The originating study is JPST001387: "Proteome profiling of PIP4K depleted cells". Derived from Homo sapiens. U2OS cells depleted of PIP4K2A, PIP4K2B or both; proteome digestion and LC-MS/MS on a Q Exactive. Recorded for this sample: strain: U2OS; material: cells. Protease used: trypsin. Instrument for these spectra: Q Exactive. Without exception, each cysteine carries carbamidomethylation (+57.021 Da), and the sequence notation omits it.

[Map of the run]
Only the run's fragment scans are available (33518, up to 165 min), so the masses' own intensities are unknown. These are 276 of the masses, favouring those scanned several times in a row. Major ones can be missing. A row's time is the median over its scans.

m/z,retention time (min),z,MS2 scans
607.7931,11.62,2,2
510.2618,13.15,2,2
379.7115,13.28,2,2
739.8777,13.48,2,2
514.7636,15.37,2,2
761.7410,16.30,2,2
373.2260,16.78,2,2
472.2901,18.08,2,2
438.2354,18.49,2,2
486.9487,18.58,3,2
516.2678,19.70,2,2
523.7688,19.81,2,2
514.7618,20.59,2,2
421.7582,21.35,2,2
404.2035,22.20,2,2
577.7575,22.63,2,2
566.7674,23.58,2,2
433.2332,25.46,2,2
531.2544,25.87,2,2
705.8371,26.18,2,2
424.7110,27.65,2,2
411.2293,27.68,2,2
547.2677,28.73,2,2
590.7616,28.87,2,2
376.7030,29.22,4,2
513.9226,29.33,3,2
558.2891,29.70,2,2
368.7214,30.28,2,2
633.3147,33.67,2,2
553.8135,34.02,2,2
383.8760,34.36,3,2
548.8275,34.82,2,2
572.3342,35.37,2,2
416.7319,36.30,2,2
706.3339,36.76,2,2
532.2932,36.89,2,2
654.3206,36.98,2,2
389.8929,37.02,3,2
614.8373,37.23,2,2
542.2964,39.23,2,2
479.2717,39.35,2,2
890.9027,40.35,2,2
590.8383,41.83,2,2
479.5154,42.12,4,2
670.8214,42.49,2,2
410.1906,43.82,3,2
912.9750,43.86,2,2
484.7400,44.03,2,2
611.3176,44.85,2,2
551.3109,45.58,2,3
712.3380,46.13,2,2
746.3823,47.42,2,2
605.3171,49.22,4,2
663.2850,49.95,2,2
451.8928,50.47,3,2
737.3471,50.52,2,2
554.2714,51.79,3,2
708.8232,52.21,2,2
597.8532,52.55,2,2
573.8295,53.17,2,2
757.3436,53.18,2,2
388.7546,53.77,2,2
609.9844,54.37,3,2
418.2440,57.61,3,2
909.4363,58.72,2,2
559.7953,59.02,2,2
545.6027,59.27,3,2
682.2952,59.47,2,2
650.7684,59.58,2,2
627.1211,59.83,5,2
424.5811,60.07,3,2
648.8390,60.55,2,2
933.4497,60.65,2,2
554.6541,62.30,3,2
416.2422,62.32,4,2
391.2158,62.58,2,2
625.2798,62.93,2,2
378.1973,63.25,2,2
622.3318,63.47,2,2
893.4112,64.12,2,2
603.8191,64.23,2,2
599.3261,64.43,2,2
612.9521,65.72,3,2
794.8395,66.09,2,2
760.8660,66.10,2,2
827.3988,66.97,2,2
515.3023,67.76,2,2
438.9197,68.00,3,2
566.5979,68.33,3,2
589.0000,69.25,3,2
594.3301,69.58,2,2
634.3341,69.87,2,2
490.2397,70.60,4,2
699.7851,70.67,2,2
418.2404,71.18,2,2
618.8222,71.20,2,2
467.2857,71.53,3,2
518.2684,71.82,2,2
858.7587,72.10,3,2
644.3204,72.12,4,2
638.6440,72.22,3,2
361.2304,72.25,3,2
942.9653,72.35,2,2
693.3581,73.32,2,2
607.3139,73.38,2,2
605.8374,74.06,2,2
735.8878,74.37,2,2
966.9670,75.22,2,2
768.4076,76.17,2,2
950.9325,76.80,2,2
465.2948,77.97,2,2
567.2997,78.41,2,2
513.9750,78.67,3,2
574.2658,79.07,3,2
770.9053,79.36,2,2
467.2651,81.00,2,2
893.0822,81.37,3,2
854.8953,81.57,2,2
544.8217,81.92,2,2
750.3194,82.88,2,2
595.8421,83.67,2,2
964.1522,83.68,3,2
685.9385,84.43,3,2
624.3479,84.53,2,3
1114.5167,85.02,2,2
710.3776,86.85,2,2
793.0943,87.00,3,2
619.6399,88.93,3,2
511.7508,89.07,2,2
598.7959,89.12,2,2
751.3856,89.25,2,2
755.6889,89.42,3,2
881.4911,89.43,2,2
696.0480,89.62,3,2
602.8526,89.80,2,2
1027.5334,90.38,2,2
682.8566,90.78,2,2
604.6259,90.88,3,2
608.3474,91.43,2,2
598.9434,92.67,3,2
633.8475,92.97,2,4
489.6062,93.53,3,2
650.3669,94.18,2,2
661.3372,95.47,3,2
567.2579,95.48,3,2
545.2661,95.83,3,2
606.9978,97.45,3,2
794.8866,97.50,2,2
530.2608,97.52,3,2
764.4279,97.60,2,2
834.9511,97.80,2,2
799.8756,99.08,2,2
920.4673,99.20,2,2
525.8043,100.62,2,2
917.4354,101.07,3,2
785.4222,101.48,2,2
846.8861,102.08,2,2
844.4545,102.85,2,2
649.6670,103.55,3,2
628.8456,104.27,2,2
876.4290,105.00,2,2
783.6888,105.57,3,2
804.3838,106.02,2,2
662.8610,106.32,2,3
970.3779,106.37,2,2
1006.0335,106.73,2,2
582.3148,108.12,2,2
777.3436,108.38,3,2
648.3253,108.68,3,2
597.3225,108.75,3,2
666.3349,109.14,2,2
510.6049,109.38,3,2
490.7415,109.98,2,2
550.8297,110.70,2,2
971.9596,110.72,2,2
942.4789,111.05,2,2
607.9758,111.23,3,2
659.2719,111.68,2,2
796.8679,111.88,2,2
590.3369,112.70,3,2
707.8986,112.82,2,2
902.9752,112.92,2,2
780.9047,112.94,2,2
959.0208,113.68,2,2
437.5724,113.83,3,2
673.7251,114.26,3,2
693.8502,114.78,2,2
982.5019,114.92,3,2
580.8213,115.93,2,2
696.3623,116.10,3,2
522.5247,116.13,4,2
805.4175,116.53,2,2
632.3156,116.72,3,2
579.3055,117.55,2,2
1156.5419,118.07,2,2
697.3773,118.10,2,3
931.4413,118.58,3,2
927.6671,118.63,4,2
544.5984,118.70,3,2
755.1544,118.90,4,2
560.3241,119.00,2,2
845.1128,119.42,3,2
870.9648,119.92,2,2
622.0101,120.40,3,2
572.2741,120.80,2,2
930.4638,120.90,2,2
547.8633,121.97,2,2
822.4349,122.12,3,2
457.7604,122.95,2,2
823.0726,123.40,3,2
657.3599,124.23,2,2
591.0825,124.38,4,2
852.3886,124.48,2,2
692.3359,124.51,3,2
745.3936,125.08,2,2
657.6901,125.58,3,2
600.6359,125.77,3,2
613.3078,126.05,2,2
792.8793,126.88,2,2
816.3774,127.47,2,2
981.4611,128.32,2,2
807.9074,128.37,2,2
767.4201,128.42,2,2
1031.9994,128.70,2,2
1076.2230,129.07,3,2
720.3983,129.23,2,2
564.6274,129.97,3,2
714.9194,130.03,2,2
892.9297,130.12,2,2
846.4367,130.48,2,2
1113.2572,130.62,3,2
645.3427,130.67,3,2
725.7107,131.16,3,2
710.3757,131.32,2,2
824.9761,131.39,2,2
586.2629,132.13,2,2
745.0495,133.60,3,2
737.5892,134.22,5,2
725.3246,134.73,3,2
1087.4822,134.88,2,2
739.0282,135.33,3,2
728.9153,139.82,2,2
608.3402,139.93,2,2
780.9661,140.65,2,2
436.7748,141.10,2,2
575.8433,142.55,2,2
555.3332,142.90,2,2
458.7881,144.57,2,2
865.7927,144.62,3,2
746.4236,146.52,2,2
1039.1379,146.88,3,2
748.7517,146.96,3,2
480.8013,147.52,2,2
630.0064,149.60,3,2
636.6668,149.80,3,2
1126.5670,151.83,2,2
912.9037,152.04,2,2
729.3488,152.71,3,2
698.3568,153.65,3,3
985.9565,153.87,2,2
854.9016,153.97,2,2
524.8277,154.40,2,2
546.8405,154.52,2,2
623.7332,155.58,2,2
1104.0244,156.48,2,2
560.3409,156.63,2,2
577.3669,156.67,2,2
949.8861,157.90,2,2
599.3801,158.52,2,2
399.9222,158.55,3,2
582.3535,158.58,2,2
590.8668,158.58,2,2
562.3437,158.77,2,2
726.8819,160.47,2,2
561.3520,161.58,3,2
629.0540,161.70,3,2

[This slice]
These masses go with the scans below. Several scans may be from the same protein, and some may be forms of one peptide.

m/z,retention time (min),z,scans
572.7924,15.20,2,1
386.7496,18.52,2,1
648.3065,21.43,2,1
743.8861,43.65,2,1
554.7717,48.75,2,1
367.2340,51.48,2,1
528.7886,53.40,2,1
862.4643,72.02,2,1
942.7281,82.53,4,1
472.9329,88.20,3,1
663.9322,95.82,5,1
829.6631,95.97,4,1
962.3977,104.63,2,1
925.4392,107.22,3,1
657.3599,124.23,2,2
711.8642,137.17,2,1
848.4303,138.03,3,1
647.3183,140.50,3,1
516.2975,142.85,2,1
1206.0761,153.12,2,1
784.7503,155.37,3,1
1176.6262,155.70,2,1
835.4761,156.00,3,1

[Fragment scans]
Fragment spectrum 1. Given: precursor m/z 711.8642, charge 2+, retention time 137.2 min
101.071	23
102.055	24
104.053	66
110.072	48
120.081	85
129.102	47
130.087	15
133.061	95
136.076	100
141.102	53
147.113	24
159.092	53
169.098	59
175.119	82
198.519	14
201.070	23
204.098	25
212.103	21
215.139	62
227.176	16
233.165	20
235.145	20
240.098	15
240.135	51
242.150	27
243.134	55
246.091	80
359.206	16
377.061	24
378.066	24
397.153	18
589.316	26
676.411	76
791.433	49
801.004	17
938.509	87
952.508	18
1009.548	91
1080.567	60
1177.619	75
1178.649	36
Best match: MNPAAFDFLLQR
Posterior probability: 99%
Lower-ranked matches: none close
Identified fragments:
y8 1009.548
y7 938.509
Imm-F 120.081
y1 175.119
b2 246.091
y5 676.411
y10 1177.619
Imm-M 104.053
y9 1080.567
int(PA) 169.098
int(PA-CO) 141.102
int(PAA) 240.135
y6 791.433
int(LQ) 242.150
y10++ 589.316
Imm-Q 101.071
int(NP) 212.103
b4-NH3 397.153
int(LL) 227.176

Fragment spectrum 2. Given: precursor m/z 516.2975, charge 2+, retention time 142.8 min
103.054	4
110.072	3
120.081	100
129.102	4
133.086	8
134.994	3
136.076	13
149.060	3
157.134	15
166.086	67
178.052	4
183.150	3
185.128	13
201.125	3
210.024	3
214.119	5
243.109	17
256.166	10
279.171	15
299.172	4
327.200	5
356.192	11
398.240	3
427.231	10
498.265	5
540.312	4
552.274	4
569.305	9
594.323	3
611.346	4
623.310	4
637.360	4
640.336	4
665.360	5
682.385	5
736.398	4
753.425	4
Best match: AINQIAAALF
Posterior probability: 99%
Lower-ranked matches: none close
Identified fragments:
Imm-F 120.081
y1 166.086
int(NQ) 243.109
y2 279.171
a2 157.134
b2 185.128
int(INQ) 356.192
b4 427.231
int(IAA) 256.166
int(AAA) 214.119
b7-NH3 665.360
b7 682.385
int(IAAA) 327.200
b5 540.312
b6 611.346
b8 753.425
b3 299.172
b8-NH3 736.398
b6-NH3 594.323

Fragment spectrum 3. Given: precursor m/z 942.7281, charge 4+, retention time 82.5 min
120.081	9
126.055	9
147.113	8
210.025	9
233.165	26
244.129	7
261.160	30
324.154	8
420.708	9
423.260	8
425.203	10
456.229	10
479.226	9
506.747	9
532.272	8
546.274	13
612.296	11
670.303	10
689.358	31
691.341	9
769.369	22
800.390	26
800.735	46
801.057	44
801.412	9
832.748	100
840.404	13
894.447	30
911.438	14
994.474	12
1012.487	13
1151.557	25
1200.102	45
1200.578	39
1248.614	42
Best match: IFPPETSASVAATPPPSTASAPAAVNSSASADKPLSNMK
Posterior probability: 60%
Lower-ranked matches: another sequence or form (40%)
Identified fragments:
y26+++ 832.748
y25++ 1200.102
y12 1248.614
y6 689.358
y18++ 894.447
b2 261.160
y25+++ 800.390
a2 233.165
y24++ 1151.557
int(PPET) 425.203
Imm-F 120.081
y4 479.226
y16-H2O++ 801.412
y1 147.113
int(PPE) 324.154
int(DK) 244.129

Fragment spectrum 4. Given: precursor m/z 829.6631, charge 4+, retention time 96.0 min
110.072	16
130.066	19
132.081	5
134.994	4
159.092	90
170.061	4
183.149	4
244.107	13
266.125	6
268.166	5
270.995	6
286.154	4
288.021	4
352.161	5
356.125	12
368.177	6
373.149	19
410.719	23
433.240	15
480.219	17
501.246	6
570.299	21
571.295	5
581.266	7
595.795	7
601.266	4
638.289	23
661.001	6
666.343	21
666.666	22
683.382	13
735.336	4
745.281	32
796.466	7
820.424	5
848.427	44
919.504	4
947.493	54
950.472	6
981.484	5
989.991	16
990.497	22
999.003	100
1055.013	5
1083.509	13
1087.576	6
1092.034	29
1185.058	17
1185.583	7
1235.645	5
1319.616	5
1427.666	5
Best match: VDHQTGPIVWGEPGTNGQHAFYQLIHQGTK
Posterior probability: 99%
Lower-ranked matches: none close
Identified fragments:
y18++ 999.003
Imm-W 159.092
b9 947.493
b8 848.427
y20++ 1092.034
b6 638.289
y18-NH3++ 990.497
y5 570.299
y18+++ 666.343
int(WGE) 373.149
b4 480.219
y21++ 1185.058
Imm-H 110.072
y18-H2O++ 989.991
y4 433.240
int(WG) 244.107
y6 683.382
y20-NH3++ 1083.509
b5 581.266
y7 796.466
b11++ 595.795
y17++ 950.472
b7++ 368.177
int(HQ) 266.125
y9 1087.576
int(GPI) 268.166
a8 820.424
b12 1319.616
b3 352.161
y19-NH3++ 1055.013
b7 735.336
int(VW) 286.154

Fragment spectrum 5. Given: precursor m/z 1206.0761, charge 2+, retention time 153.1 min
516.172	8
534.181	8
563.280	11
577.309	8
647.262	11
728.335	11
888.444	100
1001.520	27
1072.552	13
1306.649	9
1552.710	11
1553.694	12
Best match: VDGETMIIMDSFALPVEGTETR
Posterior probability: 90%
Lower-ranked matches: none close
Identified fragments:
y8 888.444
y9 1001.520
y10 1072.552
y14 1552.710
b7-H2O 728.335
y5 563.280
y12 1306.649

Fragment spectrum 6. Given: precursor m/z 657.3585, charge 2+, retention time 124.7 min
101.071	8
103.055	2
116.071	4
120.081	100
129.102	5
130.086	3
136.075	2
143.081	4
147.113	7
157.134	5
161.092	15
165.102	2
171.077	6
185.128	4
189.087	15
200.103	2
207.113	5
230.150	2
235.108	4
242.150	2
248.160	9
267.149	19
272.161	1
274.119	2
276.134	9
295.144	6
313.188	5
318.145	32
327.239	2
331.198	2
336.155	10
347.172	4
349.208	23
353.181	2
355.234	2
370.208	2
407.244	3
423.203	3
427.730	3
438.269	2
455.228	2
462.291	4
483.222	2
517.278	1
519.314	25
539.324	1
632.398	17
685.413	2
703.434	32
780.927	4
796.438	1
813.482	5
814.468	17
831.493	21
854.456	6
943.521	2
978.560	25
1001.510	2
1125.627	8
Best match: TSFFQALGITTK
Posterior probability: 99%
Lower-ranked matches: none close
Identified fragments:
Imm-F 120.081
b3-H2O 318.145
y7 703.434
y9 978.560
y5 519.314
y3 349.208
y8 831.493
int(FF-CO) 267.149
y6 632.398
y8-NH3 814.468
a2 161.092
b2 189.087
b3 336.155
int(FQ) 276.134
y2 248.160
y10 1125.627
Imm-Q 101.071
y1 147.113
b2-H2O 171.077
int(FF) 295.144
y8-H2O 813.482
int(AL-CO) 157.134
int(QAL) 313.188
y1-H2O 129.102
int(SF-CO) 207.113
y4 462.291
int(FQA) 347.172
int(AL) 185.128
int(SF) 235.108
int(FFQ) 423.203
y1-NH3 130.086
y8-H2O++ 407.244
b4 483.222
y2-H2O 230.150
int(ALG) 242.150
a4 455.228
y3-H2O 331.198
int(QALG) 370.208
int(QA) 200.103
int(ALGI) 355.234
int(GIT) 272.161

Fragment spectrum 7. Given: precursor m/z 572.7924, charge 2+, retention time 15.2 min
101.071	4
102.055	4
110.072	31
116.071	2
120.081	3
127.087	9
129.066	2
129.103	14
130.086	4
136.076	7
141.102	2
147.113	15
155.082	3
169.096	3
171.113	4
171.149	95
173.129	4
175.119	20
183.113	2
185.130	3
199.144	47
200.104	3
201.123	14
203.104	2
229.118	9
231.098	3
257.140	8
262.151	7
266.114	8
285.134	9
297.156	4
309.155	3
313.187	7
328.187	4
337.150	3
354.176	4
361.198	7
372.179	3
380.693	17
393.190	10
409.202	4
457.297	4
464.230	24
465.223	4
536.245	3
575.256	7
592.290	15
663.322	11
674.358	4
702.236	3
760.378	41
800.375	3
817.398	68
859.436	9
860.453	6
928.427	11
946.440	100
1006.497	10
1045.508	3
Best match: VVEGPAQAMSR
Posterior probability: 99%
Lower-ranked matches: none close
Identified fragments:
y9 946.440
a2 171.149
y8 817.398
b2 199.144
y7 760.378
y4 464.230
y1 175.119
y7++ 380.693
y5 592.290
int(VE-CO) 201.123
y9-H2O 928.427
y6 663.322
y3 393.190
int(VE) 229.118
int(GP-CO) 127.087
y2 262.151
y5-NH3 575.256
y8++ 409.202
Imm-E 102.055
b3 328.187
int(PAQ) 297.156
Imm-Q 101.071
int(GPAQ) 354.176
y10 1045.508
int(AQ) 200.104
y8-NH3 800.375
int(GP) 155.082
int(PA) 169.096
y7-NH3++ 372.179
int(PA-CO) 141.102

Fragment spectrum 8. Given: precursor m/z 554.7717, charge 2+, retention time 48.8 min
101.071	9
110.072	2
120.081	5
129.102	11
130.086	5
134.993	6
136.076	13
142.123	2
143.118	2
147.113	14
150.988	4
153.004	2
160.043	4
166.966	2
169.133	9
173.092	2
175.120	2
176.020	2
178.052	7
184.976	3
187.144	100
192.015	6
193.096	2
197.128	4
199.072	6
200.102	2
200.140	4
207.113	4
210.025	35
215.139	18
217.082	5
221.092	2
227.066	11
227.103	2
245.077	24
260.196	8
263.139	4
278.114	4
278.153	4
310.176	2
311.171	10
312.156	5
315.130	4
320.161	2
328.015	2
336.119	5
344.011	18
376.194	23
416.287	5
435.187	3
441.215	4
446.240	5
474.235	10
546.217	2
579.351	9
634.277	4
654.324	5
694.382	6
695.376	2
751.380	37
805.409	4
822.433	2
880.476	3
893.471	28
Best match: EDIPVNYMK
Posterior probability: 99%
Lower-ranked matches: none close
Identified fragments:
y6 751.380
b2 245.077
y6++ 376.194
y1 147.113
Imm-Y 136.076
y1-H2O 129.102
b2-H2O 227.066
int(PVN) 311.171
int(PVNY) 474.235
y1-NH3 130.086
a2 217.082
y5 654.324
y2 278.153
y3 441.215
Likely also present: TIAQDYGVLK (2+, m/z 554.31): b2 215.139, y2 260.196, y4 416.287, y5 579.351, y7 822.433, y8 893.471

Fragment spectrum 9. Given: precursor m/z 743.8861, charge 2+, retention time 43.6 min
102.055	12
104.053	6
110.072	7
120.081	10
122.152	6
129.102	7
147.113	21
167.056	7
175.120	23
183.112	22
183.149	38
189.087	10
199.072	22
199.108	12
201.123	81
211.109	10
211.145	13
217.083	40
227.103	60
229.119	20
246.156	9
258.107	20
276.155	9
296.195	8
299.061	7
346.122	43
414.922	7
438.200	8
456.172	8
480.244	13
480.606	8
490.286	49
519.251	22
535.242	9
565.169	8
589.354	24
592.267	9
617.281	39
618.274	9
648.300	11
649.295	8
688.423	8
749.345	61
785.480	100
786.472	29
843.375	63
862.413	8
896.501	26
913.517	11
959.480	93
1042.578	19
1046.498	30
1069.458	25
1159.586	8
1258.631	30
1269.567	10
Best match: EVSEEQPVVTLEK
Posterior probability: 99%
Lower-ranked matches: none close
Identified fragments:
y7 785.480
a2 201.123
y4 490.286
int(SEE) 346.122
y8-NH3 896.501
y5 589.354
y1 147.113
b2 229.119
y9 1042.578
a1 102.055
b2-H2O 211.109
y2 276.155
y6 688.423
int(PVV) 296.195
y1-H2O 129.102
Likely also present: HGGPGPGGPEPELSPITEGSEAR (3+, m/z 743.36): y1 175.120, y2 246.156, y5 519.251, b8 617.281, y7 749.345, b10 843.375, y9 959.480

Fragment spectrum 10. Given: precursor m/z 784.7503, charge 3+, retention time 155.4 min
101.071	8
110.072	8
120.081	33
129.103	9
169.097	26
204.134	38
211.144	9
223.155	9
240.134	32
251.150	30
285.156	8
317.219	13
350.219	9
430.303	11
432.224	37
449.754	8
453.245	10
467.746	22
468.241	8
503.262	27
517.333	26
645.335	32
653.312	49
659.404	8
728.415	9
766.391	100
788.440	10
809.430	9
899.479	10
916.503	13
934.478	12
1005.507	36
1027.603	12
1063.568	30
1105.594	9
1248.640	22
Best match: HLVMGDIPAAVNAFQEAASLLGK
Posterior probability: 99%
Lower-ranked matches: none close
Identified fragments:
b7 766.391
b6 653.312
y2 204.134
b8++ 432.224
b10 1005.507
Imm-F 120.081
b13++ 645.335
int(PAA) 240.134
y10 1063.568
b2 251.150
b10++ 503.262
y5 517.333
int(PA) 169.097
y12 1248.640
b9++ 467.746
y9 916.503
y3 317.219
b9 934.478
y4 430.303
y9-NH3 899.479
y8 788.440
int(PAAVN) 453.245
y1-H2O 129.103
b3 350.219
int(IP) 211.144
a2 223.155
y9-H2O++ 449.754
int(AVN) 285.156
Imm-Q 101.071
Imm-H 110.072
y7 659.404

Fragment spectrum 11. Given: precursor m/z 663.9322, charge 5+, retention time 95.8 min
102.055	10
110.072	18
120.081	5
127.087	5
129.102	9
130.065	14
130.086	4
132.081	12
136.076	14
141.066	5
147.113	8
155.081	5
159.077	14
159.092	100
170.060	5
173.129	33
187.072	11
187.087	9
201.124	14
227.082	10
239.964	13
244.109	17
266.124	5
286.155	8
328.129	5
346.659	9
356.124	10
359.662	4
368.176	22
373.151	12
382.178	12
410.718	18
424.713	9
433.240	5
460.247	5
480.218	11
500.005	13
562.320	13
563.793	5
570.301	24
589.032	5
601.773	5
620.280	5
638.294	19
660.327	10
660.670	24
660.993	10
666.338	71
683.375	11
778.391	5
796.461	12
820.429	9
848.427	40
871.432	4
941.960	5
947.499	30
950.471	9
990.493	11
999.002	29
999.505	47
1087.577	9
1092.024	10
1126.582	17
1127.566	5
The same neutral mass as scan 4, at another charge and at about the same time. Recurring here: scan 4's y5, y6, y7, y9, y17++, y18++, y18+++ and y20++.
Best match: VDHQTGPIVWGEPGTNGQHAFYQLIHQGTK
Posterior probability: 99%
Lower-ranked matches: none close
Identified fragments:
Imm-W 159.092
y18+++ 666.338
y18++ 13C 999.505
b8 848.427
b9 947.499
y18++ 999.002
y5 570.301
b7++ 368.176
b6 638.294
Imm-H 110.072
int(WG) 244.109
Imm-Y 136.076
int(TG) 159.077
int(AFY) 382.178
y7 796.461
int(WGE) 373.151
y18-NH3++ 990.493
y6 683.375
int(GE) 187.072
b4 480.218
y20++ 1092.024
Imm-E 102.055
b12++ 660.327
b8++ 424.713
a8 820.429
y1-H2O 129.102
y17++ 950.471
y9 1087.577
y1 147.113
int(VW) 286.155
Imm-F 120.081
y17-NH3++ 941.960
y4 433.240
b6-H2O 620.280
int(GP-CO) 127.087
int(TG-H2O) 141.066
int(GP) 155.081
int(HQ) 266.124
y15++ 871.432
y1-NH3 130.086
b7-NH3++ 359.662

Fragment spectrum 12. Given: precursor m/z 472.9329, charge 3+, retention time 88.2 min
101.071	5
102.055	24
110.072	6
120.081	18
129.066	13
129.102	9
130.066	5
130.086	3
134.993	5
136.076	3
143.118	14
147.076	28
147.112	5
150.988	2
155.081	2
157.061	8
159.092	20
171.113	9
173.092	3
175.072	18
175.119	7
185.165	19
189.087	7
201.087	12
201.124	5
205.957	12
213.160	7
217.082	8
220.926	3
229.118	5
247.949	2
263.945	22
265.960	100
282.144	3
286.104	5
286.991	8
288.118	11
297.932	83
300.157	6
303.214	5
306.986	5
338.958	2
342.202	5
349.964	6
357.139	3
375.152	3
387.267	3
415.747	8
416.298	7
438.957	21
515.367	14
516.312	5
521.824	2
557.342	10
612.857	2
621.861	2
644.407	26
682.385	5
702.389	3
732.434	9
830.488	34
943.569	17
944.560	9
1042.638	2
Best match: SSEAVIWEVLRK
Posterior probability: 99%
Lower-ranked matches: none close
Identified fragments:
y6 830.488
a2 147.076
y5 644.407
Imm-E 102.055
Imm-W 159.092
b2 175.072
y7 943.569
y4 515.367
int(SEA) 288.118
y9++ 557.342
y1-H2O 129.102
b2-H2O 157.061
y6++ 415.747
y3 416.298
int(EAV) 300.157
y1 147.112
b3-H2O 286.104
int(EVL) 342.202
y2 303.214
y1-NH3 130.086
int(EAV-H2O) 282.144
b4 375.152
b4-H2O 357.139
y8++ 521.824
y8 1042.638
y10-H2O++ 612.857
y10++ 621.861

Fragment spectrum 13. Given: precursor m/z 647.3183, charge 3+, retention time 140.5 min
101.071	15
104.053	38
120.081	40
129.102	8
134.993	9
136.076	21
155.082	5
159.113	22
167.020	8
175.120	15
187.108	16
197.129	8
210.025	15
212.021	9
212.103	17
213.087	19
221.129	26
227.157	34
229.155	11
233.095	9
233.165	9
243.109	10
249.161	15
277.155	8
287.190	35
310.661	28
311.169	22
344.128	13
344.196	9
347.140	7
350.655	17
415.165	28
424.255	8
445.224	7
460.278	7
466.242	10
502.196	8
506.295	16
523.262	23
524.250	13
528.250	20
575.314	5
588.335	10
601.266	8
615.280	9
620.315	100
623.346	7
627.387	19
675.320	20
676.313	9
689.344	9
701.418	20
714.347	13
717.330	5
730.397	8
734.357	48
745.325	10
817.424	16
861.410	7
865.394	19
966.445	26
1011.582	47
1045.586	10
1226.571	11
Best match: VSPDMAIFITMNPGYAGR
Posterior probability: 99%
Lower-ranked matches: none close
Identified fragments:
y6 620.315
y7 734.357
Imm-F 120.081
Imm-M 104.053
y6++ 310.661
int(PDMA) 415.165
y9 966.445
y5 523.262
a2 159.113
Imm-Y 136.076
int(PDMAIF) 675.320
int(PDMAI) 528.250
int(PD) 213.087
y8 865.394
int(NP) 212.103
b2 187.108
y1 175.120
int(PDM) 344.128
b7 714.347
y4 466.242
int(TM) 233.095
b6 601.266
int(TMN) 347.140
b8 861.410
int(PG) 155.082
y7-NH3 717.330
Likely also present: LYQGINQLPNVIQALEK (3+, m/z 647.70): b2 277.155, y4 460.278, b5 575.314, y5 588.335, y6 701.418, b7 817.424, y9 1011.582

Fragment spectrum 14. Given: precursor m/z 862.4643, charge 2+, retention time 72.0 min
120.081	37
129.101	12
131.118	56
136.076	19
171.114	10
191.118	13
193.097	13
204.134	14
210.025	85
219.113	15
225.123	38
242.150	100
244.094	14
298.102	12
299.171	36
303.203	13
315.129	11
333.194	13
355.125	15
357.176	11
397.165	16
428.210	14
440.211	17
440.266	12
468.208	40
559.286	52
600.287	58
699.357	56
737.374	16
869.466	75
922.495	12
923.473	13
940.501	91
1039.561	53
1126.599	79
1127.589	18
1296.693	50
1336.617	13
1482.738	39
Best match: LQGEGLSVAGIVCHVGK
Posterior probability: 99%
Lower-ranked matches: none close
Identified fragments:
b2 242.150
y9 940.501
y11 1126.599
y8 869.466
y5 600.287
y6 699.357
y10 1039.561
y13 1296.693
b5-NH3 468.208
b2-NH3 225.123
b3 299.171
int(VCH) 397.165
int(GEG) 244.094
b4 428.210
y2 204.134
y3 303.203
y9-NH3 923.473
y1-H2O 129.101
y4 440.266
int(GEGL) 357.176
int(QGE) 315.129
int(GL) 171.114

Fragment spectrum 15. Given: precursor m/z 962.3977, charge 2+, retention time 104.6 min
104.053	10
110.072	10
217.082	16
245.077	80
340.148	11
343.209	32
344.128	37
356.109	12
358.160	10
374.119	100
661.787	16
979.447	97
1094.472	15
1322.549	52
Best match: DEELDPMDPSSYSDAPR
Posterior probability: 90%
Lower-ranked matches: none close
Identified fragments:
b3 374.119
y9 979.447
b2 245.077
int(DPM) 344.128
y3 343.209
a2 217.082
y12++ 661.787
y10 1094.472
b3-H2O 356.109
int(ELD-H2O) 340.148
int(ELD) 358.160
Imm-M 104.053

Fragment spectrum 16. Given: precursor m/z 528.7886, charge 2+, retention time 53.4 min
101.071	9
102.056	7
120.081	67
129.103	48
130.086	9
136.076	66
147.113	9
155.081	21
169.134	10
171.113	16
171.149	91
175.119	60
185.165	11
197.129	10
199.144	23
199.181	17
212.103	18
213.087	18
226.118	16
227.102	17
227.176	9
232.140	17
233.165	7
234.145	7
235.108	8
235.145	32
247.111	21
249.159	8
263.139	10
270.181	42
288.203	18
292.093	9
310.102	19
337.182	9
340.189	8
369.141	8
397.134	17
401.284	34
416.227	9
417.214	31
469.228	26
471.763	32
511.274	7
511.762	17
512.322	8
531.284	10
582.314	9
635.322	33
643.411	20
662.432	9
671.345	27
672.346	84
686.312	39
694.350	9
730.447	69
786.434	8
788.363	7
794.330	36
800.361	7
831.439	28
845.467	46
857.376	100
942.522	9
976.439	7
Best match: NPDSLELIR
Posterior probability: 99%
Lower-ranked matches: none close
Identified fragments:
y6 730.447
y1 175.119
y7 845.467
y3 401.284
y8++ 471.763
y5 643.411
b3-NH3 310.102
b2 212.103
y2 288.203
b4-NH3 397.134
y8 942.522
y4-H2O 512.322
Imm-E 102.056

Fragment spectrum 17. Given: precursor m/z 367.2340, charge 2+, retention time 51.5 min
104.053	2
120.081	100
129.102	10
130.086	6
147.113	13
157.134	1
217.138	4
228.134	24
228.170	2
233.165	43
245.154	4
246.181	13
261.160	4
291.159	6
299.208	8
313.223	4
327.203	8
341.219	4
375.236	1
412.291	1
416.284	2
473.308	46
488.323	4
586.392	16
Best match: FLGGLVK
Posterior probability: 99%
Lower-ranked matches: none close
Identified fragments:
Imm-F 120.081
y5 473.308
a2 233.165
int(LGG) 228.134
y6 586.392
y1 147.113
y2 246.181
y1-H2O 129.102
int(GGLV) 327.203
y1-NH3 130.086
int(LGGL) 341.219
b2 261.160
y4 416.284
y2-H2O 228.170

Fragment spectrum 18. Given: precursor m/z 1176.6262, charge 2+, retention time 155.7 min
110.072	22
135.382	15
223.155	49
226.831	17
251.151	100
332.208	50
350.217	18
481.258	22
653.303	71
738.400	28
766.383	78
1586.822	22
Same neutral mass as scan 10, at another charge and at about the same time. Recurring here: scan 10's b2, b3, b6 and b7.
Best match: HLVMGDIPAAVNAFQEAASLLGK
Posterior probability: 60%
Lower-ranked matches: another sequence or form (40%)
Identified fragments:
b2 251.151
b7 766.383
b6 653.303
b3-H2O 332.208
a2 223.155
Imm-H 110.072
b4 481.258
b3 350.217

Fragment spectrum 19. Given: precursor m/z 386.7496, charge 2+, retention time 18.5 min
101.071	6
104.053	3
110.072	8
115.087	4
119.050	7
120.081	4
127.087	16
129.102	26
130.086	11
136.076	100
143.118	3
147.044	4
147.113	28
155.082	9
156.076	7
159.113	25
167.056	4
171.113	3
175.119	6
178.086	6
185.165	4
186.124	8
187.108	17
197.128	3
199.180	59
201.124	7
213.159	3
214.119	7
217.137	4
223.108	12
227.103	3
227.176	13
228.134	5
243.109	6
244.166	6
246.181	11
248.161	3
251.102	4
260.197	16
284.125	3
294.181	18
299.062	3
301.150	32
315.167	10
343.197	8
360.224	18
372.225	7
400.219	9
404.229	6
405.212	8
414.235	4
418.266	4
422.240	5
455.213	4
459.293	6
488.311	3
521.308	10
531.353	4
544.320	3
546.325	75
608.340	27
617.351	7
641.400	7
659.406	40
Best match: ILSVNVK
Posterior probability: 99%
Lower-ranked matches: none close
Identified fragments:
y5 546.325
a2 199.180
y6 659.406
int(SVN) 301.150
y1 147.113
y1-H2O 129.102
y3 360.224
b2 227.176
y2 246.181
y1-NH3 130.086
int(SVNV) 400.219
y3-NH3 343.197
y6-H2O 641.400
y4 459.293
int(LSVN) 414.235

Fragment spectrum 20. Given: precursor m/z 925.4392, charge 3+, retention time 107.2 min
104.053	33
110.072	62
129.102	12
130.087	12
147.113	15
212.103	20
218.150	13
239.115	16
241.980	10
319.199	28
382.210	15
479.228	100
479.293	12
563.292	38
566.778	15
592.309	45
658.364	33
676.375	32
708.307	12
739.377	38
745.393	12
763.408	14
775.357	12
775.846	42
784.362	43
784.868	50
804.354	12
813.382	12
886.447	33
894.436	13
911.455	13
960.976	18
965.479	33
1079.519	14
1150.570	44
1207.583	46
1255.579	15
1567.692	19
Best match: no peptide assigned

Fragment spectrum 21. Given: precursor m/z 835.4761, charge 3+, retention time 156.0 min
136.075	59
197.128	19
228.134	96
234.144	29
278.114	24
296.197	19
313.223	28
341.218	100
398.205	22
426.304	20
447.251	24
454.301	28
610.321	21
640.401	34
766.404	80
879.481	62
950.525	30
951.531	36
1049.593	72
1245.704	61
Best match: GAVILVSSIAAYNPVVALGVYNVSK
Posterior probability: 99%
Lower-ranked matches: none close
Identified fragments:
b4 341.218
b3 228.134
y7 766.404
y10 1049.593
y8 879.481
y12 1245.704
Imm-Y 136.075
y9 13C 951.531
b7 640.401
y9 950.525
y2 234.144
a4 313.223
b5 454.301
y4 447.251
int(YN) 278.114
y5 610.321
a5 426.304
int(PVV) 296.197
int(PV) 197.128

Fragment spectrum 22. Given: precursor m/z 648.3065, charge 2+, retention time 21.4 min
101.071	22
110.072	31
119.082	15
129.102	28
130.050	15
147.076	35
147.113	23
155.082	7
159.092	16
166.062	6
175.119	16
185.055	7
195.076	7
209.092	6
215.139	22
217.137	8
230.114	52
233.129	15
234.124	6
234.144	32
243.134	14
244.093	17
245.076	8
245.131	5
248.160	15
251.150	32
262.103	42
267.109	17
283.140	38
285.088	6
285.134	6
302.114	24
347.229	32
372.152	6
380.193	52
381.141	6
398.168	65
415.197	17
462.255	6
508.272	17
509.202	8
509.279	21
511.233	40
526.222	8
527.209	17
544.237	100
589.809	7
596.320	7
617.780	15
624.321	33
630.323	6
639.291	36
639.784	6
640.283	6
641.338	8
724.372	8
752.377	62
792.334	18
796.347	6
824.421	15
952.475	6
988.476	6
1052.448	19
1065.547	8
Best match: IHEMLQPGQDQ
Posterior probability: 99%
Lower-ranked matches: none close
Identified fragments:
y5 544.237
int(PGQD) 398.168
b6 752.377
b3 380.193
y2 262.103
b4 511.233
int(QPG) 283.140
y1 147.076
b5 624.321
b2 251.150
Imm-H 110.072
Imm-Q 101.071
y5-NH3 527.209
int(HE) 267.109
y2-H2O 244.093
y1-NH3 130.050
y2-NH3 245.076
y5-H2O 526.222
int(ML-CO) 217.137
a5 596.320
int(PG) 155.082
y3-H2O 372.152
int(ML) 245.131

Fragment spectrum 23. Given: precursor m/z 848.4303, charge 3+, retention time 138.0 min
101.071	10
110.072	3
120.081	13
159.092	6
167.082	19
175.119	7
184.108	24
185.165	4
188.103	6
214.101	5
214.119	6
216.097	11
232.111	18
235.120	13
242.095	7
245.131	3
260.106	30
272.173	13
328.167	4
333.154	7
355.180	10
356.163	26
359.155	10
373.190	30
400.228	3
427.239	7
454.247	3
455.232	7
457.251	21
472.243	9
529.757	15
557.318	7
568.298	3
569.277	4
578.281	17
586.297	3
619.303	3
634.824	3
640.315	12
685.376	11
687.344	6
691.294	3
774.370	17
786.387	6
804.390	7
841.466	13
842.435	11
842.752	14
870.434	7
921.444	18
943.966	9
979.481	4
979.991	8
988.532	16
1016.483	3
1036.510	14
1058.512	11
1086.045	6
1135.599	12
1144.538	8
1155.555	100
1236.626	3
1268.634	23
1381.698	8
Best match: QMLVNAFTEQILPHFSTEGPQR
Posterior probability: 99%
Lower-ranked matches: none close
Identified fragments:
y10 1155.555
b2 260.106
b3 373.190
b3-NH3 356.163
y11 1268.634
y4 457.251
a2 232.111
y8 921.444
y10++ 578.281
y7 774.370
y9++ 529.757
precursor-NH3+++ 842.752
y18++ 1036.510
int(PH) 235.120
Imm-F 120.081
b6-NH3 640.315
y9 1058.512
precursor-H2O+++ 842.435
b3-H2O 355.180
int(TEQ) 359.155
a1 101.071
y16++ 943.966
int(TEQI) 472.243
y12 1381.698
b10-H2O 1144.538
b17++ 13C 979.991
int(NAF) 333.154
b4-NH3 455.232
b2-H2O 242.095
y1 175.119
y15++ 870.434
y6 687.344
b7-H2O 786.387
int(VN) 214.119
y19++ 1086.045
b17++ 979.481
b5-NH3 569.277
y11++ 634.824
Imm-H 110.072
b4-H2O 454.247
b5 586.297
b9-H2O 1016.483
y3 400.228
int(ML) 245.131
b5-H2O 568.298

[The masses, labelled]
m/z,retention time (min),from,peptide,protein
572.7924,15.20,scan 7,VVEGPAQAMSR,APOL2
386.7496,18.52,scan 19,ILSVNVK,DHRS2 (or a close relative)
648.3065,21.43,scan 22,IHEMLQPGQDQ,APOL2
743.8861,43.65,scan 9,EVSEEQPVVTLEK,NASP
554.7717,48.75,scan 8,EDIPVNYMK,HEXA
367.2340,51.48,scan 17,FLGGLVK,ESYT1
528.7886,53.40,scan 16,NPDSLELIR,ASL
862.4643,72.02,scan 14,LQGEGLSVAGIVCHVGK,DHRS2
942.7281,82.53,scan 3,IFPPETSASVAATPPPSTASAPAAVNSSASADKPLSNMK (uncertain),"PARP1, if the peptide is right"
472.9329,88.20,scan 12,SSEAVIWEVLRK,MAGED2
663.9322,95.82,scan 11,VDHQTGPIVWGEPGTNGQHAFYQLIHQGTK,GPI
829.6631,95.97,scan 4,VDHQTGPIVWGEPGTNGQHAFYQLIHQGTK,GPI
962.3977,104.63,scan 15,DEELDPMDPSSYSDAPR,PQBP1
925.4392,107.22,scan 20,not assigned,-
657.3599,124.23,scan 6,TSFFQALGITTK,RPLP0 (or a close relative)
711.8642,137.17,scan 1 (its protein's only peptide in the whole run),MNPAAFDFLLQR,POLE (rests on one peptide)
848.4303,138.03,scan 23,QMLVNAFTEQILPHFSTEGPQR,TP53I3
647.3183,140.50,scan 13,VSPDMAIFITMNPGYAGR,DYNC1H1
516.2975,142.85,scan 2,AINQIAAALF,NCKAP1
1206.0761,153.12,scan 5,VDGETMIIMDSFALPVEGTETR,COPS5
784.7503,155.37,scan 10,HLVMGDIPAAVNAFQEAASLLGK,NASP
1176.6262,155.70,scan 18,HLVMGDIPAAVNAFQEAASLLGK (uncertain),"NASP, if the peptide is right"
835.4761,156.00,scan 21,GAVILVSSIAAYNPVVALGVYNVSK,DHRS2

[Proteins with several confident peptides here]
- Scans 7 and 22: 2 peptides of Apolipoprotein L2 (APOL2, Q9BQE5). These scans cover residues 260-270 and 327-337 of its 337 residues.
- Scans 9 and 10: 2 peptides of Nuclear autoantigenic sperm protein (NASP, P49321). These scans cover residues 53-75 and 276-288 of its 788 residues. Scan 18 may belong here too.
- Scans 14, 19 and 21: 3 peptides of Dehydrogenase/reductase SDR family member 2, mitochondrial (DHRS2, Q13268). These scans cover residues 80-96, 141-147 and 165-189 of its 280 residues. 1 of the peptides could also come from a close relative.